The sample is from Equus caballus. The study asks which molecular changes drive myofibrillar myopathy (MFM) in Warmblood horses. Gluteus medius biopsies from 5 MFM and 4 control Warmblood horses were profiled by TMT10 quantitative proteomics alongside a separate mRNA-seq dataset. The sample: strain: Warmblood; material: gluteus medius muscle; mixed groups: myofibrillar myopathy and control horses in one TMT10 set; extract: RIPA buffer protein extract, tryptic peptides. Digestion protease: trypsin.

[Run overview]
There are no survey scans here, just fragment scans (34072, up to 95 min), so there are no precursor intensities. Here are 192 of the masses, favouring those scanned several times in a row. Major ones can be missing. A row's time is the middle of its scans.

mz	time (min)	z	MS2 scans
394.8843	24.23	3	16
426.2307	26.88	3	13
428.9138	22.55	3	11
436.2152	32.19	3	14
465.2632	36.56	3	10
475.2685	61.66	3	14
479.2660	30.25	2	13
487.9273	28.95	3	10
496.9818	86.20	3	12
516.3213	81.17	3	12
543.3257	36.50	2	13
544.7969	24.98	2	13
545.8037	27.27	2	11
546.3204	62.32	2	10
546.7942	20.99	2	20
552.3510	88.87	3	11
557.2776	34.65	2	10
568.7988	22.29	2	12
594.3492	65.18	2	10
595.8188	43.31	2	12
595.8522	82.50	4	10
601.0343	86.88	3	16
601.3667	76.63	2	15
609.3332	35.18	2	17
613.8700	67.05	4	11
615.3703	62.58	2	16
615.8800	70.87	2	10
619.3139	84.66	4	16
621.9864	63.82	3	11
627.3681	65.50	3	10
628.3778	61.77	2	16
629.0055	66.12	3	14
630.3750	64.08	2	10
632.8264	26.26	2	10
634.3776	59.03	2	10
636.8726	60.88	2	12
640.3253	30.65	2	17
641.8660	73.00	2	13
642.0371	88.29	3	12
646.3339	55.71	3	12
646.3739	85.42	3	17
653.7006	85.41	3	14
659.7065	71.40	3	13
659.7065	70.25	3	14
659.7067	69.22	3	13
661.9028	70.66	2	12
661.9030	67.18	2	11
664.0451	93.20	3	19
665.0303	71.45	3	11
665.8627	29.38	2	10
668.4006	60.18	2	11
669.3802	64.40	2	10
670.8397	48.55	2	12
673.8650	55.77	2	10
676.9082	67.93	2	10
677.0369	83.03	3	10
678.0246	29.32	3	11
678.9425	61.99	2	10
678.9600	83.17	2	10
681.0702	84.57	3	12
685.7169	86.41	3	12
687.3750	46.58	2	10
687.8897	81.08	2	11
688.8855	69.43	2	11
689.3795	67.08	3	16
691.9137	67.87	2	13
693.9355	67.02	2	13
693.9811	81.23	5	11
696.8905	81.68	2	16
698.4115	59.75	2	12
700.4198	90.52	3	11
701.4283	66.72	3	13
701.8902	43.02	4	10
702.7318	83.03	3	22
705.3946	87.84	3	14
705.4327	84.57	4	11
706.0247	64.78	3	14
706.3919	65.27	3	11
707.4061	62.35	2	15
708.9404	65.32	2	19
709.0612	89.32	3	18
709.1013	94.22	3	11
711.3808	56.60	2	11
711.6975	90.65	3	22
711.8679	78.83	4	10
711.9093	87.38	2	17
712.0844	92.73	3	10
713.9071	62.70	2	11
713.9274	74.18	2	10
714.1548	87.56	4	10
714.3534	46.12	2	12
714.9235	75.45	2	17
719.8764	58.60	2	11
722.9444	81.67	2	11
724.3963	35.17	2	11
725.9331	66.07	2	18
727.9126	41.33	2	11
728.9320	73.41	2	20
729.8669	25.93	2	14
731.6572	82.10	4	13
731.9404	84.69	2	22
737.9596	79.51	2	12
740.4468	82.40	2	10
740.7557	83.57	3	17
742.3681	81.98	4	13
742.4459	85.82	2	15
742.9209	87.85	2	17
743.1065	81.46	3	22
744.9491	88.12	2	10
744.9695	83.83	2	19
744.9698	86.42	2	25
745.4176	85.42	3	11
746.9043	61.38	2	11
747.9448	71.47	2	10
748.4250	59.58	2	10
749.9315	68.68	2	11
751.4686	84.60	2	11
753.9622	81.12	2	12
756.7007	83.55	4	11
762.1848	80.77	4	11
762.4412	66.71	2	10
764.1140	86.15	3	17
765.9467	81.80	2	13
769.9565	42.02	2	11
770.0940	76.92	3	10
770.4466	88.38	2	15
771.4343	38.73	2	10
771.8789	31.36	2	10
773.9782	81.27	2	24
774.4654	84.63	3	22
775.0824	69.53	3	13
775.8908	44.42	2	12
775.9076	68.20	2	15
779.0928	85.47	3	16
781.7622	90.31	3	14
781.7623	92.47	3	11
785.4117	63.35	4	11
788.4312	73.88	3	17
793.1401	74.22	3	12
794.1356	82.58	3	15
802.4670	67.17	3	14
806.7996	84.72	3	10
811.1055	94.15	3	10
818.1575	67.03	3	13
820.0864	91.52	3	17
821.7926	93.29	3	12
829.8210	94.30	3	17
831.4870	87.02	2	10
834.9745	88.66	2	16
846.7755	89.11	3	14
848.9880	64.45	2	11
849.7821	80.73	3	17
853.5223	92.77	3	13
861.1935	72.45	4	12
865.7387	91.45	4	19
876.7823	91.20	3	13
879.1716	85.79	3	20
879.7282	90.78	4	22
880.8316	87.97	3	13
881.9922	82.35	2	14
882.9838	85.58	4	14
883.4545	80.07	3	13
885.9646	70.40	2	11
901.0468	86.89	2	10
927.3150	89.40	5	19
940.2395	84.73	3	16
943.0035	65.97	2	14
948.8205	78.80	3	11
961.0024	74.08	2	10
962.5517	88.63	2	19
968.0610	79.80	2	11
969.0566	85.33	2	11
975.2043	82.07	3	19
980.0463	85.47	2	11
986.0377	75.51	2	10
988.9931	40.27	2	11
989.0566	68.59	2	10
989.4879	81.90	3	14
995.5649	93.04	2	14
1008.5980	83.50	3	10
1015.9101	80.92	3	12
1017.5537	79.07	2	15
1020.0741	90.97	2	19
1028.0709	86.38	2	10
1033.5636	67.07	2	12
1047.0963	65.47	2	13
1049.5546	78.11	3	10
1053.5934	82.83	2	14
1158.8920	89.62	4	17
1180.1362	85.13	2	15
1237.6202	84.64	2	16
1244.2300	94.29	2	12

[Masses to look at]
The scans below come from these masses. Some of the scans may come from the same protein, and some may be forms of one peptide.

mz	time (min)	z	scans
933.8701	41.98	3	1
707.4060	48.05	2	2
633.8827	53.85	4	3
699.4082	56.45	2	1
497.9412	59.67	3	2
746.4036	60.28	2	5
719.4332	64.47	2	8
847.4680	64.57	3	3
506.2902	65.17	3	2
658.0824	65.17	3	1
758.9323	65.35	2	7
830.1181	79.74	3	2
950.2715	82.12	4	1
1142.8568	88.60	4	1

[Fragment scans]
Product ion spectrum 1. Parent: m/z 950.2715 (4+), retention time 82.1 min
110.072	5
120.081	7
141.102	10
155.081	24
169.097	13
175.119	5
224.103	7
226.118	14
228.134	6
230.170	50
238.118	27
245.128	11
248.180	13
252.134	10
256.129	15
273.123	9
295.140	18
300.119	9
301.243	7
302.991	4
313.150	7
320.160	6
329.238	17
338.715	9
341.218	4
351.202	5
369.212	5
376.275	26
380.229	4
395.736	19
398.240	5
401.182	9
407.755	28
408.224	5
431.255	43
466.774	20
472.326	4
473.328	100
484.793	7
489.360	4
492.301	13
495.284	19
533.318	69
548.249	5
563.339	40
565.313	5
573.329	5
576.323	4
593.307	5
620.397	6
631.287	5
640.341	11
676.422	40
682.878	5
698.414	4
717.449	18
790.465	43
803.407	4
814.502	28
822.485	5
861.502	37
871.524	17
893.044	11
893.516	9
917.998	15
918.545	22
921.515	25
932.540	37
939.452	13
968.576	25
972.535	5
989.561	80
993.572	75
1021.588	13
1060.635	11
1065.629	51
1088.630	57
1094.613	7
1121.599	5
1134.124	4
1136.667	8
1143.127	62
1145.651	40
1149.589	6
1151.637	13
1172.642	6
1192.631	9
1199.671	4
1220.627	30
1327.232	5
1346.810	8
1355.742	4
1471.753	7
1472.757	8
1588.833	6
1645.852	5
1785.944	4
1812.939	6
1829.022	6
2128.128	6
Ion assignments:
376.28,y1
473.33,y2
620.40,y3
717.45,y4
814.50,y5
407.76,y5^2
871.52,y6
968.58,y7
484.79,y7^2
1065.63,y8
533.32,y8^2
1136.67,y9
1346.81,y11
993.57,y17^2
1143.13,y20^2
1199.67,y21^2
1327.23,y24^2
1355.74,y25^2
329.24,b1
492.30,b2
563.34,b3
676.42,b4
790.47,b5
861.50,b6
932.54,b7
989.56,b8
1088.63,b9
1145.65,b10
1134.12,y20-H2O^2
972.54,b8-NH3
301.24,a1
1060.64,a9
141.10,int. PA-CO
155.08,int. GP
169.10,int. PA
226.12,int. GPA
228.13,int. IN
238.12,int. PAS-H2O
245.13,int. PF
252.13,int. PPG
256.13,int. PAS
300.12,int. PSD
313.15,int. GPAS
369.21,int. PASL
593.31,int. PPGPPF
640.34,int. PVTARD
120.08,imm(F)
230.17,cleaved tag
Rank 1: [TMT6plex]-VYAINAAGVGPASLPSDPVTARDPIAPPGPPFPK[TMT6plex]
ID confidence: 0.99
Protein: Titin (TTN, A0A9L0SSX3)

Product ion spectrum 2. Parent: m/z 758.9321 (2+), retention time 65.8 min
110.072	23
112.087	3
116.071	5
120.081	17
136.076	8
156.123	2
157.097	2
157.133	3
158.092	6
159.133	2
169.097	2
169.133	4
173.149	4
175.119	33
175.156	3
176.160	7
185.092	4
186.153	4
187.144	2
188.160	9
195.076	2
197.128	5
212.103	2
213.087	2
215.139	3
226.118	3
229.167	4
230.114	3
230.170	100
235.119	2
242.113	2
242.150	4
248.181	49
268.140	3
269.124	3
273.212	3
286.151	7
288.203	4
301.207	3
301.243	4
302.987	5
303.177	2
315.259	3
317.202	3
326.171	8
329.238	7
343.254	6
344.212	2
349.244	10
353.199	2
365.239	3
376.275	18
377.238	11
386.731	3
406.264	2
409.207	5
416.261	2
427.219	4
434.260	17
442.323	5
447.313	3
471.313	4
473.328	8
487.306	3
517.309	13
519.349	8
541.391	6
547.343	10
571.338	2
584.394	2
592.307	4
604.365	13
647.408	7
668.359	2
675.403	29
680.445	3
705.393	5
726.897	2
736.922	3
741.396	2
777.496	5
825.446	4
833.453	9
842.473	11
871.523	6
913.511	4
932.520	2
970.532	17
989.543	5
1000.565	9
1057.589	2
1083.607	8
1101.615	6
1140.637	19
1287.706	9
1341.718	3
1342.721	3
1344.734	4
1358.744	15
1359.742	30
Ion assignments:
175.12,y1
303.18,y2
416.26,y3
517.31,y4
842.47,y7
913.51,y8
970.53,y9
1083.61,y10
1140.64,y11
377.24,b1
434.26,b2
547.34,b3
604.37,b4
675.40,b5
871.52,b7
1000.57,b8
1101.62,b9
158.09,y1-NH3
286.15,y2-NH3
825.45,y7-NH3
349.24,a1
406.26,a2
519.35,a3
647.41,a5
226.12,int. GAP
242.15,int. IGA
326.17,int. PVE
427.22,int. PVET
668.36,int. PVETIQ
112.09,imm(R-NH3)
120.08,imm(F)
230.17,cleaved tag
Rank 1: [TMT6plex]-FGIGAPVETIQR
ID confidence: 0.99
Protein: Titin (TTN, A0A9L0SSX3)

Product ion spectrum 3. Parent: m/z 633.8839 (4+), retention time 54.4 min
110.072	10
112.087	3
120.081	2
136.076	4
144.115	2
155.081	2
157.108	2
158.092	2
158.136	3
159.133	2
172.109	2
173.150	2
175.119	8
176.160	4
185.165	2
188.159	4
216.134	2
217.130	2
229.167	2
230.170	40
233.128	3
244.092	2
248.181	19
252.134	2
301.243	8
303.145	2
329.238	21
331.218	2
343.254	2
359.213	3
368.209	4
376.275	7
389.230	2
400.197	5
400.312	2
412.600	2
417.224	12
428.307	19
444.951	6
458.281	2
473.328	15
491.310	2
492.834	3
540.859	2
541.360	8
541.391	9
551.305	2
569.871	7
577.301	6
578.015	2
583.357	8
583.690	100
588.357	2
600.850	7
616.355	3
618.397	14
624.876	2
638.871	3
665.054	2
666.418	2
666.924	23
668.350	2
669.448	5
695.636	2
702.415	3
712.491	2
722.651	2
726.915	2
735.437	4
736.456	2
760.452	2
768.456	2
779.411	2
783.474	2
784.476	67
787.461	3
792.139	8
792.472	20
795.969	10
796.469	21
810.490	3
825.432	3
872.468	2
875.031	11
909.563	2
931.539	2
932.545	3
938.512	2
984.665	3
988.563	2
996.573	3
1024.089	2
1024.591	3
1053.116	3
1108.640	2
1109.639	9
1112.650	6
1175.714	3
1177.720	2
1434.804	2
Ion assignments:
376.28,y1
473.33,y2
984.67,y5
492.83,y5^2
541.36,y6^2
569.87,y7^2
618.40,y8^2
412.60,y8^3
666.92,y9^2
444.95,y9^3
875.03,y12^2
583.69,y12^3
932.55,y13^2
996.57,y14^2
1053.12,y15^2
702.42,y15^3
735.44,y16^3
329.24,b1
428.31,b2
541.39,b3
669.45,b4
784.48,b5
600.85,b8^2
736.46,y10-NH3^2
1434.80,b11-NH3
301.24,a1
400.31,a2
155.08,int. PG
244.09,int. QD
252.13,int. PPG
417.22,int. PYR
668.35,int. PYRPPG
112.09,imm(R-NH3)
136.08,imm(Y)
230.17,cleaved tag
Rank 1: [TMT6plex]-VVIQDPYRPPGPPGK[TMT6plex]PK[TMT6plex]
ID confidence: 0.99
Protein: Titin (TTN, A0A9L0SSX3)

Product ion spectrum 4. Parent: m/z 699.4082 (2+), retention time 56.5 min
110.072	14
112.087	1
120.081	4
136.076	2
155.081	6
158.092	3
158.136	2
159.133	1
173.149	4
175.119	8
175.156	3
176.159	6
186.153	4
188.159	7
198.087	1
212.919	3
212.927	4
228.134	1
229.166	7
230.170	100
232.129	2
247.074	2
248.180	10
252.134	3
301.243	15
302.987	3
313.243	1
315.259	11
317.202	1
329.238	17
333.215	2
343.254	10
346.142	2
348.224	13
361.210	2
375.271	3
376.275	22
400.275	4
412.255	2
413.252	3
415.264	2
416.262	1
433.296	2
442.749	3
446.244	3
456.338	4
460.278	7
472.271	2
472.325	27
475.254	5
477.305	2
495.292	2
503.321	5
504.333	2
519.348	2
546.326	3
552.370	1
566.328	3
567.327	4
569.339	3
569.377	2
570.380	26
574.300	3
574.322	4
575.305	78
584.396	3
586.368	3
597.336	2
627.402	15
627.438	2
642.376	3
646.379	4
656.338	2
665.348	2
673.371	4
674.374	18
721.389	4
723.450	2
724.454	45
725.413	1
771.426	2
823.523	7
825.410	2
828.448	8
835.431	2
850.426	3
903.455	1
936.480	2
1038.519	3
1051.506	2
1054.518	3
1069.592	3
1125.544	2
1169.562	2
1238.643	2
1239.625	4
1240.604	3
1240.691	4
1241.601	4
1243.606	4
Ion assignments:
376.28,y1
570.38,y3
627.40,y4
724.45,y5
823.52,y6
1069.59,y8
329.24,b1
460.28,b2
575.31,b3
674.37,b4
771.43,b5
828.45,b6
552.37,y3-H2O
301.24,a1
646.38,a4
252.13,int. PGP
346.14,int. MDV
230.17,cleaved tag
Rank 1: [TMT6plex]-VMDVPGPPK[TMT6plex]
ID confidence: 0.99
Protein: Titin (TTN, A0A9L0SSX3)

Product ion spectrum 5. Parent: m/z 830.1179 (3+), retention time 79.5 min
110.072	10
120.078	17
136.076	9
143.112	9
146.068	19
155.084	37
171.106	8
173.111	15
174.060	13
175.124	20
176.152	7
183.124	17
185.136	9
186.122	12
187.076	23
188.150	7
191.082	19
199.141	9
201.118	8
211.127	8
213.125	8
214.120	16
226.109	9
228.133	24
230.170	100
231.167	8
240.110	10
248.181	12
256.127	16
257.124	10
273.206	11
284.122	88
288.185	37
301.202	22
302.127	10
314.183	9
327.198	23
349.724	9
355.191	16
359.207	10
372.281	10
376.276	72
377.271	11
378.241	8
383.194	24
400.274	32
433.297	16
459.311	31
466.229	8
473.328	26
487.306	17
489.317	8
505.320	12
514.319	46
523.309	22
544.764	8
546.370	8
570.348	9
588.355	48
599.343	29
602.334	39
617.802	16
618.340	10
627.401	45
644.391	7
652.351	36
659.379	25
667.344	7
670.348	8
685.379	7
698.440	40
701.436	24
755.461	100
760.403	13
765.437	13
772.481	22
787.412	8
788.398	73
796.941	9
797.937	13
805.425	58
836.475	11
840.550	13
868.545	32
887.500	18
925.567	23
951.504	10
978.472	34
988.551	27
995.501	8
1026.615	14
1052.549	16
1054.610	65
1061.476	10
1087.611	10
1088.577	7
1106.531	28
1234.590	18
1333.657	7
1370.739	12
Ion assignments:
376.28,y1
523.31,y2
652.35,y3
765.44,y4
836.48,y5
951.50,y6
1052.55,y7
400.27,b2
514.32,b3
627.40,b4
698.44,b5
755.46,b6
868.55,b7
925.57,b8
1054.61,b9
459.31,y2-CH4SO
588.36,y3-CH4SO
701.44,y4-CH4SO
772.48,y5-CH4SO
887.50,y6-CH4SO
988.55,y7-CH4SO
1370.74,y11-CH4SO
372.28,a2
840.55,a7
1026.62,a9
228.13,int. GIG
284.12,int. GEP
383.19,int. PGEV
230.17,cleaved tag
Rank 1: [TMT6plex]-AVNIAGIGEPGEVTDAIEM[Oxidation]K[TMT6plex]
ID confidence: 0.99
Protein: Titin (TTN, A0A9L0SSX3)

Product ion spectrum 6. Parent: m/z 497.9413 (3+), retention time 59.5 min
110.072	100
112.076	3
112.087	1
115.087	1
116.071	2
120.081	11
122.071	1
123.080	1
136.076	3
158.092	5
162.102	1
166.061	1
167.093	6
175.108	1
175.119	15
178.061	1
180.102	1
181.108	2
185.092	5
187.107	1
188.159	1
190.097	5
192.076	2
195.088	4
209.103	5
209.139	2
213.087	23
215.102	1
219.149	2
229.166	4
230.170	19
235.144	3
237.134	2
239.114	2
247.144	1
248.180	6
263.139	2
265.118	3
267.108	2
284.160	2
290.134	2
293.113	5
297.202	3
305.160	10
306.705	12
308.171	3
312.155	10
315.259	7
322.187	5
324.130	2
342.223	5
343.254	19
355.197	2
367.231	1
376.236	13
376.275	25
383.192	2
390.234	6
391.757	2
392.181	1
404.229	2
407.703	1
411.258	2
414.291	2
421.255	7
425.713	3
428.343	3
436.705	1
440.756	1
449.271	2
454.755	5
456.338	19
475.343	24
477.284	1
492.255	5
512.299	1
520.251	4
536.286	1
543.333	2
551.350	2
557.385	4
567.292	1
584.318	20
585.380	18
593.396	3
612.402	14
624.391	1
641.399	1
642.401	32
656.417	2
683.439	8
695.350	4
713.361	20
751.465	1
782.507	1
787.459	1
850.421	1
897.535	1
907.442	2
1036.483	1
Ion assignments:
175.12,y1
322.19,y2
421.26,y3
584.32,y4
713.36,y5
850.42,y6
425.71,y6^2
907.44,y7
1036.48,y8
343.25,b1
456.34,b2
585.38,b3
642.40,b4
390.23,b5^2
454.76,b6^2
536.29,b7^2
158.09,y1-NH3
305.16,y2-NH3
404.23,y3-NH3
567.29,y4-NH3
695.35,y5-H2O
624.39,b4-H2O
315.26,a1
428.34,a2
557.39,a3
167.09,int. GH-CO
195.09,int. GH
219.15,int. VF-CO
235.14,int. YV-CO
239.11,int. HE-CO
247.14,int. VF
263.14,int. YV
265.12,int. EY-CO
267.11,int. HE
293.11,int. EY
324.13,int. EGH
392.18,int. EYV
110.07,imm(H)
112.09,imm(R-NH3)
120.08,imm(F)
136.08,imm(Y)
230.17,cleaved tag
Rank 1: [TMT6plex]-LLEGHEYVFR
ID confidence: 0.99
Protein: Titin (TTN, A0A9L0SSX3)

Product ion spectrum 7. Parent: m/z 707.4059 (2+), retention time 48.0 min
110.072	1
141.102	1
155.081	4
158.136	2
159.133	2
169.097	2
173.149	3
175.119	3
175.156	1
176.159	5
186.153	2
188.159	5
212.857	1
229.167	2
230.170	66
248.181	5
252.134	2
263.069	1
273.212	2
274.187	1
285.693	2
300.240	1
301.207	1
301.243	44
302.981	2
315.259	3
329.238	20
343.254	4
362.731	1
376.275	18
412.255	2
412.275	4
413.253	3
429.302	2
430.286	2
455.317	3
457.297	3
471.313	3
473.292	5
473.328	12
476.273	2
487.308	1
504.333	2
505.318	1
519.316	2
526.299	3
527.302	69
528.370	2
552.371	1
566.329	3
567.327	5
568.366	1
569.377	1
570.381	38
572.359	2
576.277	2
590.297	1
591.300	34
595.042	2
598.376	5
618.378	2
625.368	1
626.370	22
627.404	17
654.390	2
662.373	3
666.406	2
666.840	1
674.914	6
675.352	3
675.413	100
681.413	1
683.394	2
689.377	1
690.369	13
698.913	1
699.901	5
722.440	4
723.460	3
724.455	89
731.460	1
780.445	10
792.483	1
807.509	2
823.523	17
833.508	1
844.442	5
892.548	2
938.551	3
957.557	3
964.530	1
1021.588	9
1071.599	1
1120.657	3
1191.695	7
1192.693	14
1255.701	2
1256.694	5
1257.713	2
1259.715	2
Against scan 4, this peptide measures about 16.00 Da heavier. Recurring here: scan 4's b1, y1, y3, y4, y5 and y6. Shifted by that mass: scan 4's b2 to 476.27, b3 to 591.30, b4 to 690.37, b6 to 844.44.
Ion assignments:
376.28,y1
473.33,y2
570.38,y3
627.40,y4
724.46,y5
362.73,y5^2
823.52,y6
938.55,y7
329.24,b1
476.27,b2
591.30,b3
690.37,b4
844.44,b6
455.32,y2-H2O
552.37,y3-H2O
1021.59,y8-CH4SO
412.28,b2-CH4SO
527.30,b3-CH4SO
626.37,b4-CH4SO
780.45,b6-CH4SO
301.24,a1
662.37,a4
675.41,parent-CH4SO^2
252.13,int. PGP
230.17,cleaved tag
Rank 1: [TMT6plex]-VM[Oxidation]DVPGPPK[TMT6plex]
ID confidence: 0.99
Protein: Titin (TTN, A0A9L0SSX3)

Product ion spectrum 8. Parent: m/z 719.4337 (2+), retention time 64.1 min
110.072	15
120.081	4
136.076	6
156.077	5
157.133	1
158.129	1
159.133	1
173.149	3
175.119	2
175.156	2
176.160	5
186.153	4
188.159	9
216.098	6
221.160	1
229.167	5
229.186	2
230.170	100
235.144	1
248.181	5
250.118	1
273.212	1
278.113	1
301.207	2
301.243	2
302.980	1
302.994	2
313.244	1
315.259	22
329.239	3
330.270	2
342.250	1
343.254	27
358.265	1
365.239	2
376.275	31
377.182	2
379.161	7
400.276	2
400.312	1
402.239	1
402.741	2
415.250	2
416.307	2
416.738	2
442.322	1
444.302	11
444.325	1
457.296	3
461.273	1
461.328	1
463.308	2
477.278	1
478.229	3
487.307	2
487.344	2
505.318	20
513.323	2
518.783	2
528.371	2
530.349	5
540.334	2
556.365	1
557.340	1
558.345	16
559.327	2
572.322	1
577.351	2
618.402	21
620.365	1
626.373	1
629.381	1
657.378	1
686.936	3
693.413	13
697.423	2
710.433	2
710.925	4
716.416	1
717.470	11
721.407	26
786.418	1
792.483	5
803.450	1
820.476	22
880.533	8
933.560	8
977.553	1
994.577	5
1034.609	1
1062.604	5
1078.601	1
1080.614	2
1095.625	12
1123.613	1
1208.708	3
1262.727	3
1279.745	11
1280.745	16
Ion assignments:
376.28,y1
505.32,y2
618.40,y3
717.47,y4
880.53,y5
994.58,y6
1095.63,y7
343.25,b1
444.30,b2
558.35,b3
721.41,b4
820.48,b5
933.56,b6
1062.60,b7
358.27,y1-H2O
487.31,y2-H2O
977.55,y6-NH3
1078.60,y7-NH3
540.33,b3-H2O
803.45,b5-NH3
315.26,a1
416.31,a2
530.35,a3
693.41,a4
792.48,a5
1034.61,a7
710.43,parent-H2O^2
710.93,parent-NH3^2
216.10,int. TN
250.12,int. NY-CO
278.11,int. NY
377.18,int. NYV
379.16,int. TNY
478.23,int. TNYV
136.08,imm(Y)
230.17,cleaved tag
Rank 1: [TMT6plex]-ITNYVIEK[TMT6plex]
ID confidence: 0.99
Protein: Titin (TTN, A0A9L0SSX3)

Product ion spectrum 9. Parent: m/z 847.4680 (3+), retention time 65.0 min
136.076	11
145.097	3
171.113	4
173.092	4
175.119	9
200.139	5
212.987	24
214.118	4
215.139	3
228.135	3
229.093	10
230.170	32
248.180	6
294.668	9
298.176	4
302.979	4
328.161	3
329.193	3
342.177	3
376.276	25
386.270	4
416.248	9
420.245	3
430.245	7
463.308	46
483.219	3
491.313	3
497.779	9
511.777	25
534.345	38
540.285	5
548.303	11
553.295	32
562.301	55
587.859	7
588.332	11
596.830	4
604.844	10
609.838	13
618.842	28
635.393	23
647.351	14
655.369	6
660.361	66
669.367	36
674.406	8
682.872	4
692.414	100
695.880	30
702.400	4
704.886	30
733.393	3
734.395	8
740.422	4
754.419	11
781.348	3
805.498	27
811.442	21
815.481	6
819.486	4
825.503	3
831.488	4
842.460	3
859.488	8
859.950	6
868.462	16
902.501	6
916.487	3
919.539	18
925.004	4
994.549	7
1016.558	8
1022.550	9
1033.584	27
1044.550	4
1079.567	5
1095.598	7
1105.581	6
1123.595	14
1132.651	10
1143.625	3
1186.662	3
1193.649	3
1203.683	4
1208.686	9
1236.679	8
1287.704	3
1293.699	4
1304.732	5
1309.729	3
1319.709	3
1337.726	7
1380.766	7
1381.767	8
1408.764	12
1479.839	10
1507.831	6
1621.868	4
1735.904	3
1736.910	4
Ion assignments:
376.28,y1
463.31,y2
534.35,y3
635.39,y4
692.41,y5
805.50,y6
919.54,y7
1033.58,y8
1132.65,y9
1203.68,y10
1304.73,y11
386.27,b1
588.33,b3
294.67,b3^2
859.49,b6
430.25,b6^2
1022.55,b7
511.78,b7^2
1123.60,b8
562.30,b8^2
1236.68,b9
618.84,b9^2
1337.73,b10
669.37,b10^2
1408.76,b11
704.89,b11^2
1507.83,b12
754.42,b12^2
1621.87,b13
811.44,b13^2
1735.90,b14
868.46,b14^2
925.00,b15^2
674.41,y5-H2O
1016.56,y8-NH3
1186.66,y10-NH3
1287.70,y11-NH3
842.46,b6-NH3
1105.58,b8-H2O
553.30,b8-H2O^2
609.84,b9-H2O^2
1319.71,b10-H2O
660.36,b10-H2O^2
695.88,b11-H2O^2
859.95,b14-NH3^2
916.49,b15-NH3^2
831.49,a6
994.55,a7
1095.60,a8
1208.69,a9
1309.73,a10
1380.77,a11
1479.84,a12
145.10,int. TA-CO
171.11,int. GL
173.09,int. TA
200.14,int. NL-CO
214.12,int. VN
215.14,int. TI
228.14,int. NL
229.09,int. NN
328.16,int. VNN
342.18,int. NNL
136.08,imm(Y)
230.17,cleaved tag
1381.77,a11 13C
1736.91,b14 13C
Rank 1: [TMT6plex]-RSDTGLYTITAVNNLGTASK[TMT6plex]
ID confidence: 0.99
Protein: Titin (TTN, A0A9L0SSX3)

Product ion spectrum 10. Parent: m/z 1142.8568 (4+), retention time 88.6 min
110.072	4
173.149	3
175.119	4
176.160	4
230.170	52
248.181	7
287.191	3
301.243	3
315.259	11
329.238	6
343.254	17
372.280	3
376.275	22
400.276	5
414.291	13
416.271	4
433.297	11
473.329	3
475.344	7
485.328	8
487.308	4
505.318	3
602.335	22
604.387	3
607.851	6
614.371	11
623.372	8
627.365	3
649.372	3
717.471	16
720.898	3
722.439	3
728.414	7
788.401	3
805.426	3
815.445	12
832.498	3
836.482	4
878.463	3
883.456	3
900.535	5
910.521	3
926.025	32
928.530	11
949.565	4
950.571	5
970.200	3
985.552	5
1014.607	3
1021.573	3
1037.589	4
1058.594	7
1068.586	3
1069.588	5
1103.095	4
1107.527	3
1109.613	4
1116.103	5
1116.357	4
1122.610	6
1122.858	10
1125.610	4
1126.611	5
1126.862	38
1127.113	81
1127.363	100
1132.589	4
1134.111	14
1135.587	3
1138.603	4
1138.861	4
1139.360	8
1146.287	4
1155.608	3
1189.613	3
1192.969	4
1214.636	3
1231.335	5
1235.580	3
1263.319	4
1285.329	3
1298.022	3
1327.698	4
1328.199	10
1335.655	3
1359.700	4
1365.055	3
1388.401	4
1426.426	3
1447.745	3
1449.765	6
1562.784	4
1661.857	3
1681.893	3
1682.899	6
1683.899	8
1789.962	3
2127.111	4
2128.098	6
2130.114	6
Ion assignments:
376.28,y1
475.34,y2
604.39,y3
717.47,y4
832.50,y5
1058.59,y7
607.85,y8^2
720.90,y10^2
926.03,y14^2
1146.29,y28^3
343.25,b1
414.29,b2
485.33,b3
614.37,b4
728.41,b5
815.45,b6
928.53,b7
985.55,b8
1132.59,b9
1189.61,b10
1359.70,b23^2
1109.61,y17-NH3^2
1681.89,y27-NH3^2
910.52,b7-H2O
1068.59,b9-CH4SO
1125.61,b10-CH4SO
315.26,a1
900.54,a7
1126.86,parent-CH4SO^4
1138.60,parent-NH3^4
230.17,cleaved tag
1126.61,b10-CH4SO 13C
1127.11,parent-CH4SO^4 13C
1127.36,parent-CH4SO^4 13C2
1138.86,parent-NH3^4 13C
Rank 1: [TMT6plex]-IAAENSIGM[Oxidation]GPFVETTEELVIRDPITVPERPEDLEVK[TMT6plex]
ID confidence: 0.99
Protein: Titin (TTN, A0A9L0SSX3)

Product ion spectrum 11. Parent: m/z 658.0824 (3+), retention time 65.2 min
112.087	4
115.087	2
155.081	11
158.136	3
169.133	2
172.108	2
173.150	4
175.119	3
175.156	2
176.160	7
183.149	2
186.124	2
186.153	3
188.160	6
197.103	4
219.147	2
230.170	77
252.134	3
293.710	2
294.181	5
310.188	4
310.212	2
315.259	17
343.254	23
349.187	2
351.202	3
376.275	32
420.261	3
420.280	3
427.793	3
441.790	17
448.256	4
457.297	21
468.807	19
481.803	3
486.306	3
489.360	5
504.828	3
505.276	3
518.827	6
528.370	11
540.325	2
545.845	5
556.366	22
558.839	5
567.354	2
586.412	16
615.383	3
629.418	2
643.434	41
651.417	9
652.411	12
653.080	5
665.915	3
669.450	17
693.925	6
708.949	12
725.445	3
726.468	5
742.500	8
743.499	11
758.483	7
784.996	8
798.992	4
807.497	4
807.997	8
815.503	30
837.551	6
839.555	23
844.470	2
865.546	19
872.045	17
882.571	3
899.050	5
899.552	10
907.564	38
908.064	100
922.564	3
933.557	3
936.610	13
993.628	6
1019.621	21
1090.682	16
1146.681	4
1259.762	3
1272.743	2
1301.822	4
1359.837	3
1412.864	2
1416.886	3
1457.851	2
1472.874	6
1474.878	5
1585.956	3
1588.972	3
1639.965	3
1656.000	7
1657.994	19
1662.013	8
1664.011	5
Ion assignments:
376.28,y1
489.36,y2
586.41,y3
293.71,y3^2
643.43,y4
742.50,y5
839.56,y6
420.28,y6^2
936.61,y7
468.81,y7^2
993.63,y8
1090.68,y9
545.85,y9^2
652.41,y11^2
1416.89,y12
708.95,y12^2
758.48,y13^2
815.50,y14^2
343.25,b1
457.30,b2
556.37,b3
669.45,b4
726.47,b5
882.57,b6
441.79,b6^2
518.83,b8^2
567.35,b9^2
693.93,b12^2
798.99,b14^2
615.38,y10-NH3^2
865.55,b6-NH3
481.80,b7-NH3^2
1019.62,b8-NH3
558.84,b9-NH3^2
315.26,a1
528.37,a3
155.08,int. PG
252.13,int. PGP
294.18,int. PPV
349.19,int. PGPP
351.20,int. GPPV
448.26,int. PGPPV
505.28,int. PGPPVG
112.09,imm(R-NH3)
230.17,cleaved tag
Rank 1: [TMT6plex]-LNVLGRPGPPVGPIK[TMT6plex]
ID confidence: 0.99
Protein: Titin (TTN, A0A9L0SSX3)

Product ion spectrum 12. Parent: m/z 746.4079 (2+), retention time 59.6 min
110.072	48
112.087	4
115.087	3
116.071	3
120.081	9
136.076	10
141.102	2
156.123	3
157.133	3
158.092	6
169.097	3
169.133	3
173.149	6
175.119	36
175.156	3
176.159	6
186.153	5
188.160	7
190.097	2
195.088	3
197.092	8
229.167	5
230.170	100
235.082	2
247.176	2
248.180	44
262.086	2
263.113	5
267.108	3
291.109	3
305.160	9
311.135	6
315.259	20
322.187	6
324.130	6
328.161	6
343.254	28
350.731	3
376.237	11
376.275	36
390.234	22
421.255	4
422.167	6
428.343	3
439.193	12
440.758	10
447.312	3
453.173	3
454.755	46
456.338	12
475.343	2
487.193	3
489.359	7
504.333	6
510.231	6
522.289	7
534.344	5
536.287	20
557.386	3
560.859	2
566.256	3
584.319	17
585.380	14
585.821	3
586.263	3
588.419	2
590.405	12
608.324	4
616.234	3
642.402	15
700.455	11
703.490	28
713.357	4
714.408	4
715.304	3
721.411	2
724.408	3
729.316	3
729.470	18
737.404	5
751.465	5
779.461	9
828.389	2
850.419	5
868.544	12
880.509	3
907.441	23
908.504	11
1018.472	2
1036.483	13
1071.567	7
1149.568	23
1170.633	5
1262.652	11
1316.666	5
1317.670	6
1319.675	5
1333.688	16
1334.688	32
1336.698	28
Same neutral mass as scan 6, in a different charge state and at about the same time. Recurring here: scan 6's y1, y2, y3, y4, y5, y6, y7 and y8.
Ion assignments:
175.12,y1
322.19,y2
421.26,y3
584.32,y4
713.36,y5
850.42,y6
907.44,y7
1036.48,y8
1149.57,y9
343.25,b1
456.34,b2
585.38,b3
642.40,b4
779.46,b5
390.23,b5^2
908.50,b6
454.76,b6^2
1071.57,b7
536.29,b7^2
1170.63,b8
585.82,b8^2
158.09,y1-NH3
305.16,y2-NH3
1018.47,y8-H2O
510.23,y8-NH3^2
315.26,a1
428.34,a2
557.39,a3
751.47,a5
880.51,a6
737.40,parent-H2O^2
195.09,int. GH
267.11,int. HE
324.13,int. EGH
453.17,int. EGHE
487.19,int. GHEY
110.07,imm(H)
112.09,imm(R-NH3)
120.08,imm(F)
136.08,imm(Y)
230.17,cleaved tag
Rank 1: [TMT6plex]-LLEGHEYVFR
ID confidence: 0.99
Protein: Titin (TTN, A0A9L0SSX3)

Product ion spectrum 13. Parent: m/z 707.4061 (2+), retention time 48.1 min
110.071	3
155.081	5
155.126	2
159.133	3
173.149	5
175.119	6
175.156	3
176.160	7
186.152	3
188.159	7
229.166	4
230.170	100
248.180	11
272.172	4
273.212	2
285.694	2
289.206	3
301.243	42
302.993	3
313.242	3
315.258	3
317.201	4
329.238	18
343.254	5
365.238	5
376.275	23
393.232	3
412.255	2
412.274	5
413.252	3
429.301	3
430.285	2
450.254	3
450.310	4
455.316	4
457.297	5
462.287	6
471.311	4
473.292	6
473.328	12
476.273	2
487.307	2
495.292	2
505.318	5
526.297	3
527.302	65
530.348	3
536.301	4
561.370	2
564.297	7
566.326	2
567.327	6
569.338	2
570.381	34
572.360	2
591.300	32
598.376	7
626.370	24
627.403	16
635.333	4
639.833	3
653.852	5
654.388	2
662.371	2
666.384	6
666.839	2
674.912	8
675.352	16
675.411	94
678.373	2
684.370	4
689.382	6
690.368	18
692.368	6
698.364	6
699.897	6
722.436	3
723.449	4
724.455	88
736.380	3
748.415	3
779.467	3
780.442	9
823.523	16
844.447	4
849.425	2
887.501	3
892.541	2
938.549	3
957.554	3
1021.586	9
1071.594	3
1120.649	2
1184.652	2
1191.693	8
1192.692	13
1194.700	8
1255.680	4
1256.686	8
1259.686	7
The same precursor as scan 7 and at about the same time. The peaks in common include that scan's b6, y1, y2, y3, y4, y5, y6 and y7.
Ion assignments:
376.28,y1
473.33,y2
570.38,y3
627.40,y4
724.46,y5
823.52,y6
938.55,y7
329.24,b1
476.27,b2
591.30,b3
690.37,b4
844.45,b6
455.32,y2-H2O
1021.59,y8-CH4SO
412.27,b2-CH4SO
527.30,b3-CH4SO
626.37,b4-CH4SO
780.44,b6-CH4SO
301.24,a1
662.37,a4
675.41,parent-CH4SO^2
230.17,cleaved tag
Rank 1: [TMT6plex]-VM[Oxidation]DVPGPPK[TMT6plex]
ID confidence: 0.99
Protein: Titin (TTN, A0A9L0SSX3)

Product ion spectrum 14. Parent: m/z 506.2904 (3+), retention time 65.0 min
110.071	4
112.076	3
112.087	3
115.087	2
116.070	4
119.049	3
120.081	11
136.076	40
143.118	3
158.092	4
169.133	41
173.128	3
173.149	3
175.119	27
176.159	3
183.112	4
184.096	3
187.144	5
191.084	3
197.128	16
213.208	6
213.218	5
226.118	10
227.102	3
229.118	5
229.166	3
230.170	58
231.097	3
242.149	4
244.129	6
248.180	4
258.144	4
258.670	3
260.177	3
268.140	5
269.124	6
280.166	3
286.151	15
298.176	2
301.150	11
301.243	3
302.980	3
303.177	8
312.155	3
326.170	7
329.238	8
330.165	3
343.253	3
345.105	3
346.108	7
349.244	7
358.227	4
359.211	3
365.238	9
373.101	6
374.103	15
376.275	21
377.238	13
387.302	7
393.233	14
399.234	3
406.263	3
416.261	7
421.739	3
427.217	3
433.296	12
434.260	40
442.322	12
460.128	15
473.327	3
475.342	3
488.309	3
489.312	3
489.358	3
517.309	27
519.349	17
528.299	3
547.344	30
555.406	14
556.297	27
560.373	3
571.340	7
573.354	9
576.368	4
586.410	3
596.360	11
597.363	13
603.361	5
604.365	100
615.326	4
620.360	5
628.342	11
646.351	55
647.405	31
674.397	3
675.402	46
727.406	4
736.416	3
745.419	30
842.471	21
The same neutral mass as scan 2, at another charge. The peaks in common include that scan's b3, b4, b5, y1, y2, y3, y4 and y7.
Ion assignments:
175.12,y1
303.18,y2
416.26,y3
517.31,y4
646.35,y5
745.42,y6
842.47,y7
421.74,y7^2
377.24,b1
434.26,b2
547.34,b3
604.37,b4
675.40,b5
158.09,y1-NH3
286.15,y2-NH3
399.23,y3-NH3
628.34,y5-H2O
727.41,y6-H2O
349.24,a1
406.26,a2
519.35,a3
576.37,a4
647.41,a5
169.13,int. PV-CO
197.13,int. PV
226.12,int. GAP
229.12,int. VE
231.10,int. ET
242.15,int. IQ
312.16,int. VET-H2O
326.17,int. PVE
330.17,int. VET
427.22,int. PVET
112.09,imm(R-NH3)
120.08,imm(F)
230.17,cleaved tag
Rank 1: [TMT6plex]-FGIGAPVETIQR
ID confidence: 0.99
Protein: Titin (TTN, A0A9L0SSX3)

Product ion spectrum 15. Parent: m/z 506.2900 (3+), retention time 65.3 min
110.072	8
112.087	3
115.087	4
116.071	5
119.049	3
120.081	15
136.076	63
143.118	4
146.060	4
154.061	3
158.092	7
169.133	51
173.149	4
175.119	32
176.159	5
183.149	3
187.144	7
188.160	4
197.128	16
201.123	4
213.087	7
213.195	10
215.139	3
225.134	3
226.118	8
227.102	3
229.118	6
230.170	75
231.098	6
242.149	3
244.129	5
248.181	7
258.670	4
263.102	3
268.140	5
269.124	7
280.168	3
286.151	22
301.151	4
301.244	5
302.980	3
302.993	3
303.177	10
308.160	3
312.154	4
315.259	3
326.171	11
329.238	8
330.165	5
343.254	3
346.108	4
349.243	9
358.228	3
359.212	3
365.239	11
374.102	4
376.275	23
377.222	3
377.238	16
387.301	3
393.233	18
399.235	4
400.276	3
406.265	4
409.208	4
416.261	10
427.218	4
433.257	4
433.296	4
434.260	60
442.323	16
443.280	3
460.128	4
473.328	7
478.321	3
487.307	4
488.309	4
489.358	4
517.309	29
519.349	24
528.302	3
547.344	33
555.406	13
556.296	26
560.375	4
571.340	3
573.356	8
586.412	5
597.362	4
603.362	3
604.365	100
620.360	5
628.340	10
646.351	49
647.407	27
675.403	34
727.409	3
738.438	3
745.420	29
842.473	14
The same precursor as scan 14 and at about the same time. Recurring here: that scan's b5, y1, y2, y3, y4, y5, y6 and y7.
Ion assignments:
175.12,y1
303.18,y2
416.26,y3
517.31,y4
646.35,y5
745.42,y6
842.47,y7
377.24,b1
434.26,b2
547.34,b3
604.37,b4
675.40,b5
158.09,y1-NH3
286.15,y2-NH3
399.24,y3-NH3
628.34,y5-H2O
727.41,y6-H2O
349.24,a1
406.27,a2
519.35,a3
647.41,a5
169.13,int. PV-CO
187.14,int. TI-CO
197.13,int. PV
201.12,int. VE-CO
213.09,int. ET-H2O
215.14,int. TI
226.12,int. GAP
229.12,int. VE
231.10,int. ET
242.15,int. IQ
308.16,int. PVE-H2O
312.15,int. VET-H2O
326.17,int. PVE
330.17,int. VET
427.22,int. PVET
112.09,imm(R-NH3)
120.08,imm(F)
230.17,cleaved tag
Rank 1: [TMT6plex]-FGIGAPVETIQR
ID confidence: 0.99
Protein: Titin (TTN, A0A9L0SSX3)

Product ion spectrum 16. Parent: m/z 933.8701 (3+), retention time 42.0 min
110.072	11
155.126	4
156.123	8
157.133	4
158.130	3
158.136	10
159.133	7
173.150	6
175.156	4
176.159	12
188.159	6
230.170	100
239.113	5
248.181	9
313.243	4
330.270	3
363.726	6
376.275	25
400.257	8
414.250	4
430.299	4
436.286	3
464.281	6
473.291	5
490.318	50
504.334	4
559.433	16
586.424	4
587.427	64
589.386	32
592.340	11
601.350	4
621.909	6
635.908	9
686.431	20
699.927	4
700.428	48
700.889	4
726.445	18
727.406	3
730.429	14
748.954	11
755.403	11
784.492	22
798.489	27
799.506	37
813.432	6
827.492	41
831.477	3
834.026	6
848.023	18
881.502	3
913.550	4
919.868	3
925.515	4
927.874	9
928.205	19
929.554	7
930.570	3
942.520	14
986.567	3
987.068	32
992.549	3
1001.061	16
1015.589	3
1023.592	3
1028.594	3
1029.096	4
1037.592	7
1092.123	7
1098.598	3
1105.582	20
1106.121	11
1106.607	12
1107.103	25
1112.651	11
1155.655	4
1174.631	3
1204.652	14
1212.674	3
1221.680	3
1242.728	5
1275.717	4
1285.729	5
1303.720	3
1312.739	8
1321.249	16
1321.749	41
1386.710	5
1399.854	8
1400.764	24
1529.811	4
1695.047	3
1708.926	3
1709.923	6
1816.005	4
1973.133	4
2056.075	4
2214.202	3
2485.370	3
Ion assignments:
376.28,y1
490.32,y2
589.39,y3
726.45,y4
363.73,y4^2
827.49,y5
414.25,y5^2
942.52,y6
1105.58,y7
1204.65,y8
1303.72,y9
1400.76,y10
700.89,y10^2
1529.81,y11
1001.06,y13^2
1107.10,y15^2
587.43,b1
799.51,b3
400.26,b3^2
913.55,b4
635.91,b5^2
1399.85,b6
700.43,b6^2
748.95,b7^2
798.49,b8^2
1695.05,b9
848.02,b9^2
929.55,b10^2
1973.13,b11
987.07,b11^2
1037.59,b12^2
1106.12,b13^2
1155.66,b14^2
1212.67,b15^2
473.29,y2-NH3
992.55,y13-NH3^2
1028.59,b12-H2O^2
559.43,a1
927.87,parent-H2O^3
928.21,parent-NH3^3
239.11,int. TH
601.35,int. NK[TMT6plex]E
813.43,int. PDNK[TMT6plex]E
110.07,imm(H)
230.17,cleaved tag
1029.10,b12-H2O^2 13C
Rank 1: [TMT6plex]-K[TMT6plex]PDNK[TMT6plex]EPVVYDTHVNK[TMT6plex]
ID confidence: 0.99
Protein: Titin (TTN, A0A9L0SSX3)
Probable second peptide in the scan: [TMT6plex]-PHQYPALTPEQK[TMT6plex]/2 at m/z 934.02, with b2 464.28, y2 504.33, b3 592.34, y4 730.43, b4 755.40, y5 831.48, y8 1112.65, y9 1275.72

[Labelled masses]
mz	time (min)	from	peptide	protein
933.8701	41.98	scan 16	[TMT6plex]-K[TMT6plex]PDNK[TMT6plex]EPVVYDTHVNK[TMT6plex]	TTN
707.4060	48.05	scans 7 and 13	[TMT6plex]-VM[Oxidation]DVPGPPK[TMT6plex]	TTN
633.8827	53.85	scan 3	[TMT6plex]-VVIQDPYRPPGPPGK[TMT6plex]PK[TMT6plex]	TTN
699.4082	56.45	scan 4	[TMT6plex]-VMDVPGPPK[TMT6plex]	TTN
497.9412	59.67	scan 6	[TMT6plex]-LLEGHEYVFR	TTN
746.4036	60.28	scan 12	[TMT6plex]-LLEGHEYVFR	TTN
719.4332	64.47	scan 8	[TMT6plex]-ITNYVIEK[TMT6plex]	TTN
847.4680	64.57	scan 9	[TMT6plex]-RSDTGLYTITAVNNLGTASK[TMT6plex]	TTN
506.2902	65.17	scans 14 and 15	[TMT6plex]-FGIGAPVETIQR	TTN
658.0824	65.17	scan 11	[TMT6plex]-LNVLGRPGPPVGPIK[TMT6plex]	TTN
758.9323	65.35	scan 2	[TMT6plex]-FGIGAPVETIQR	TTN
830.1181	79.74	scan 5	[TMT6plex]-AVNIAGIGEPGEVTDAIEM[Oxidation]K[TMT6plex]	TTN
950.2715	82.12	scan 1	[TMT6plex]-VYAINAAGVGPASLPSDPVTARDPIAPPGPPFPK[TMT6plex]	TTN
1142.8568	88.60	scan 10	[TMT6plex]-IAAENSIGM[Oxidation]GPFVETTEELVIRDPITVPERPEDLEVK[TMT6plex]	TTN

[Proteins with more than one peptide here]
- Scans 1, 2, 3, 4, 5, 6, 7, 8, 9, 10, 11, 12, 13, 14, 15 and 16: 11 peptides of Titin (TTN, A0A9L0SSX3). These scans cover residues 15522-15538, 15840-15848, 15923-15934, 16089-16104, 16120-16139, 16143-16157, 16181-16188, 16213-16222, 16327-16360, 16429-16448 and 16622-16658 of its 33401 residues.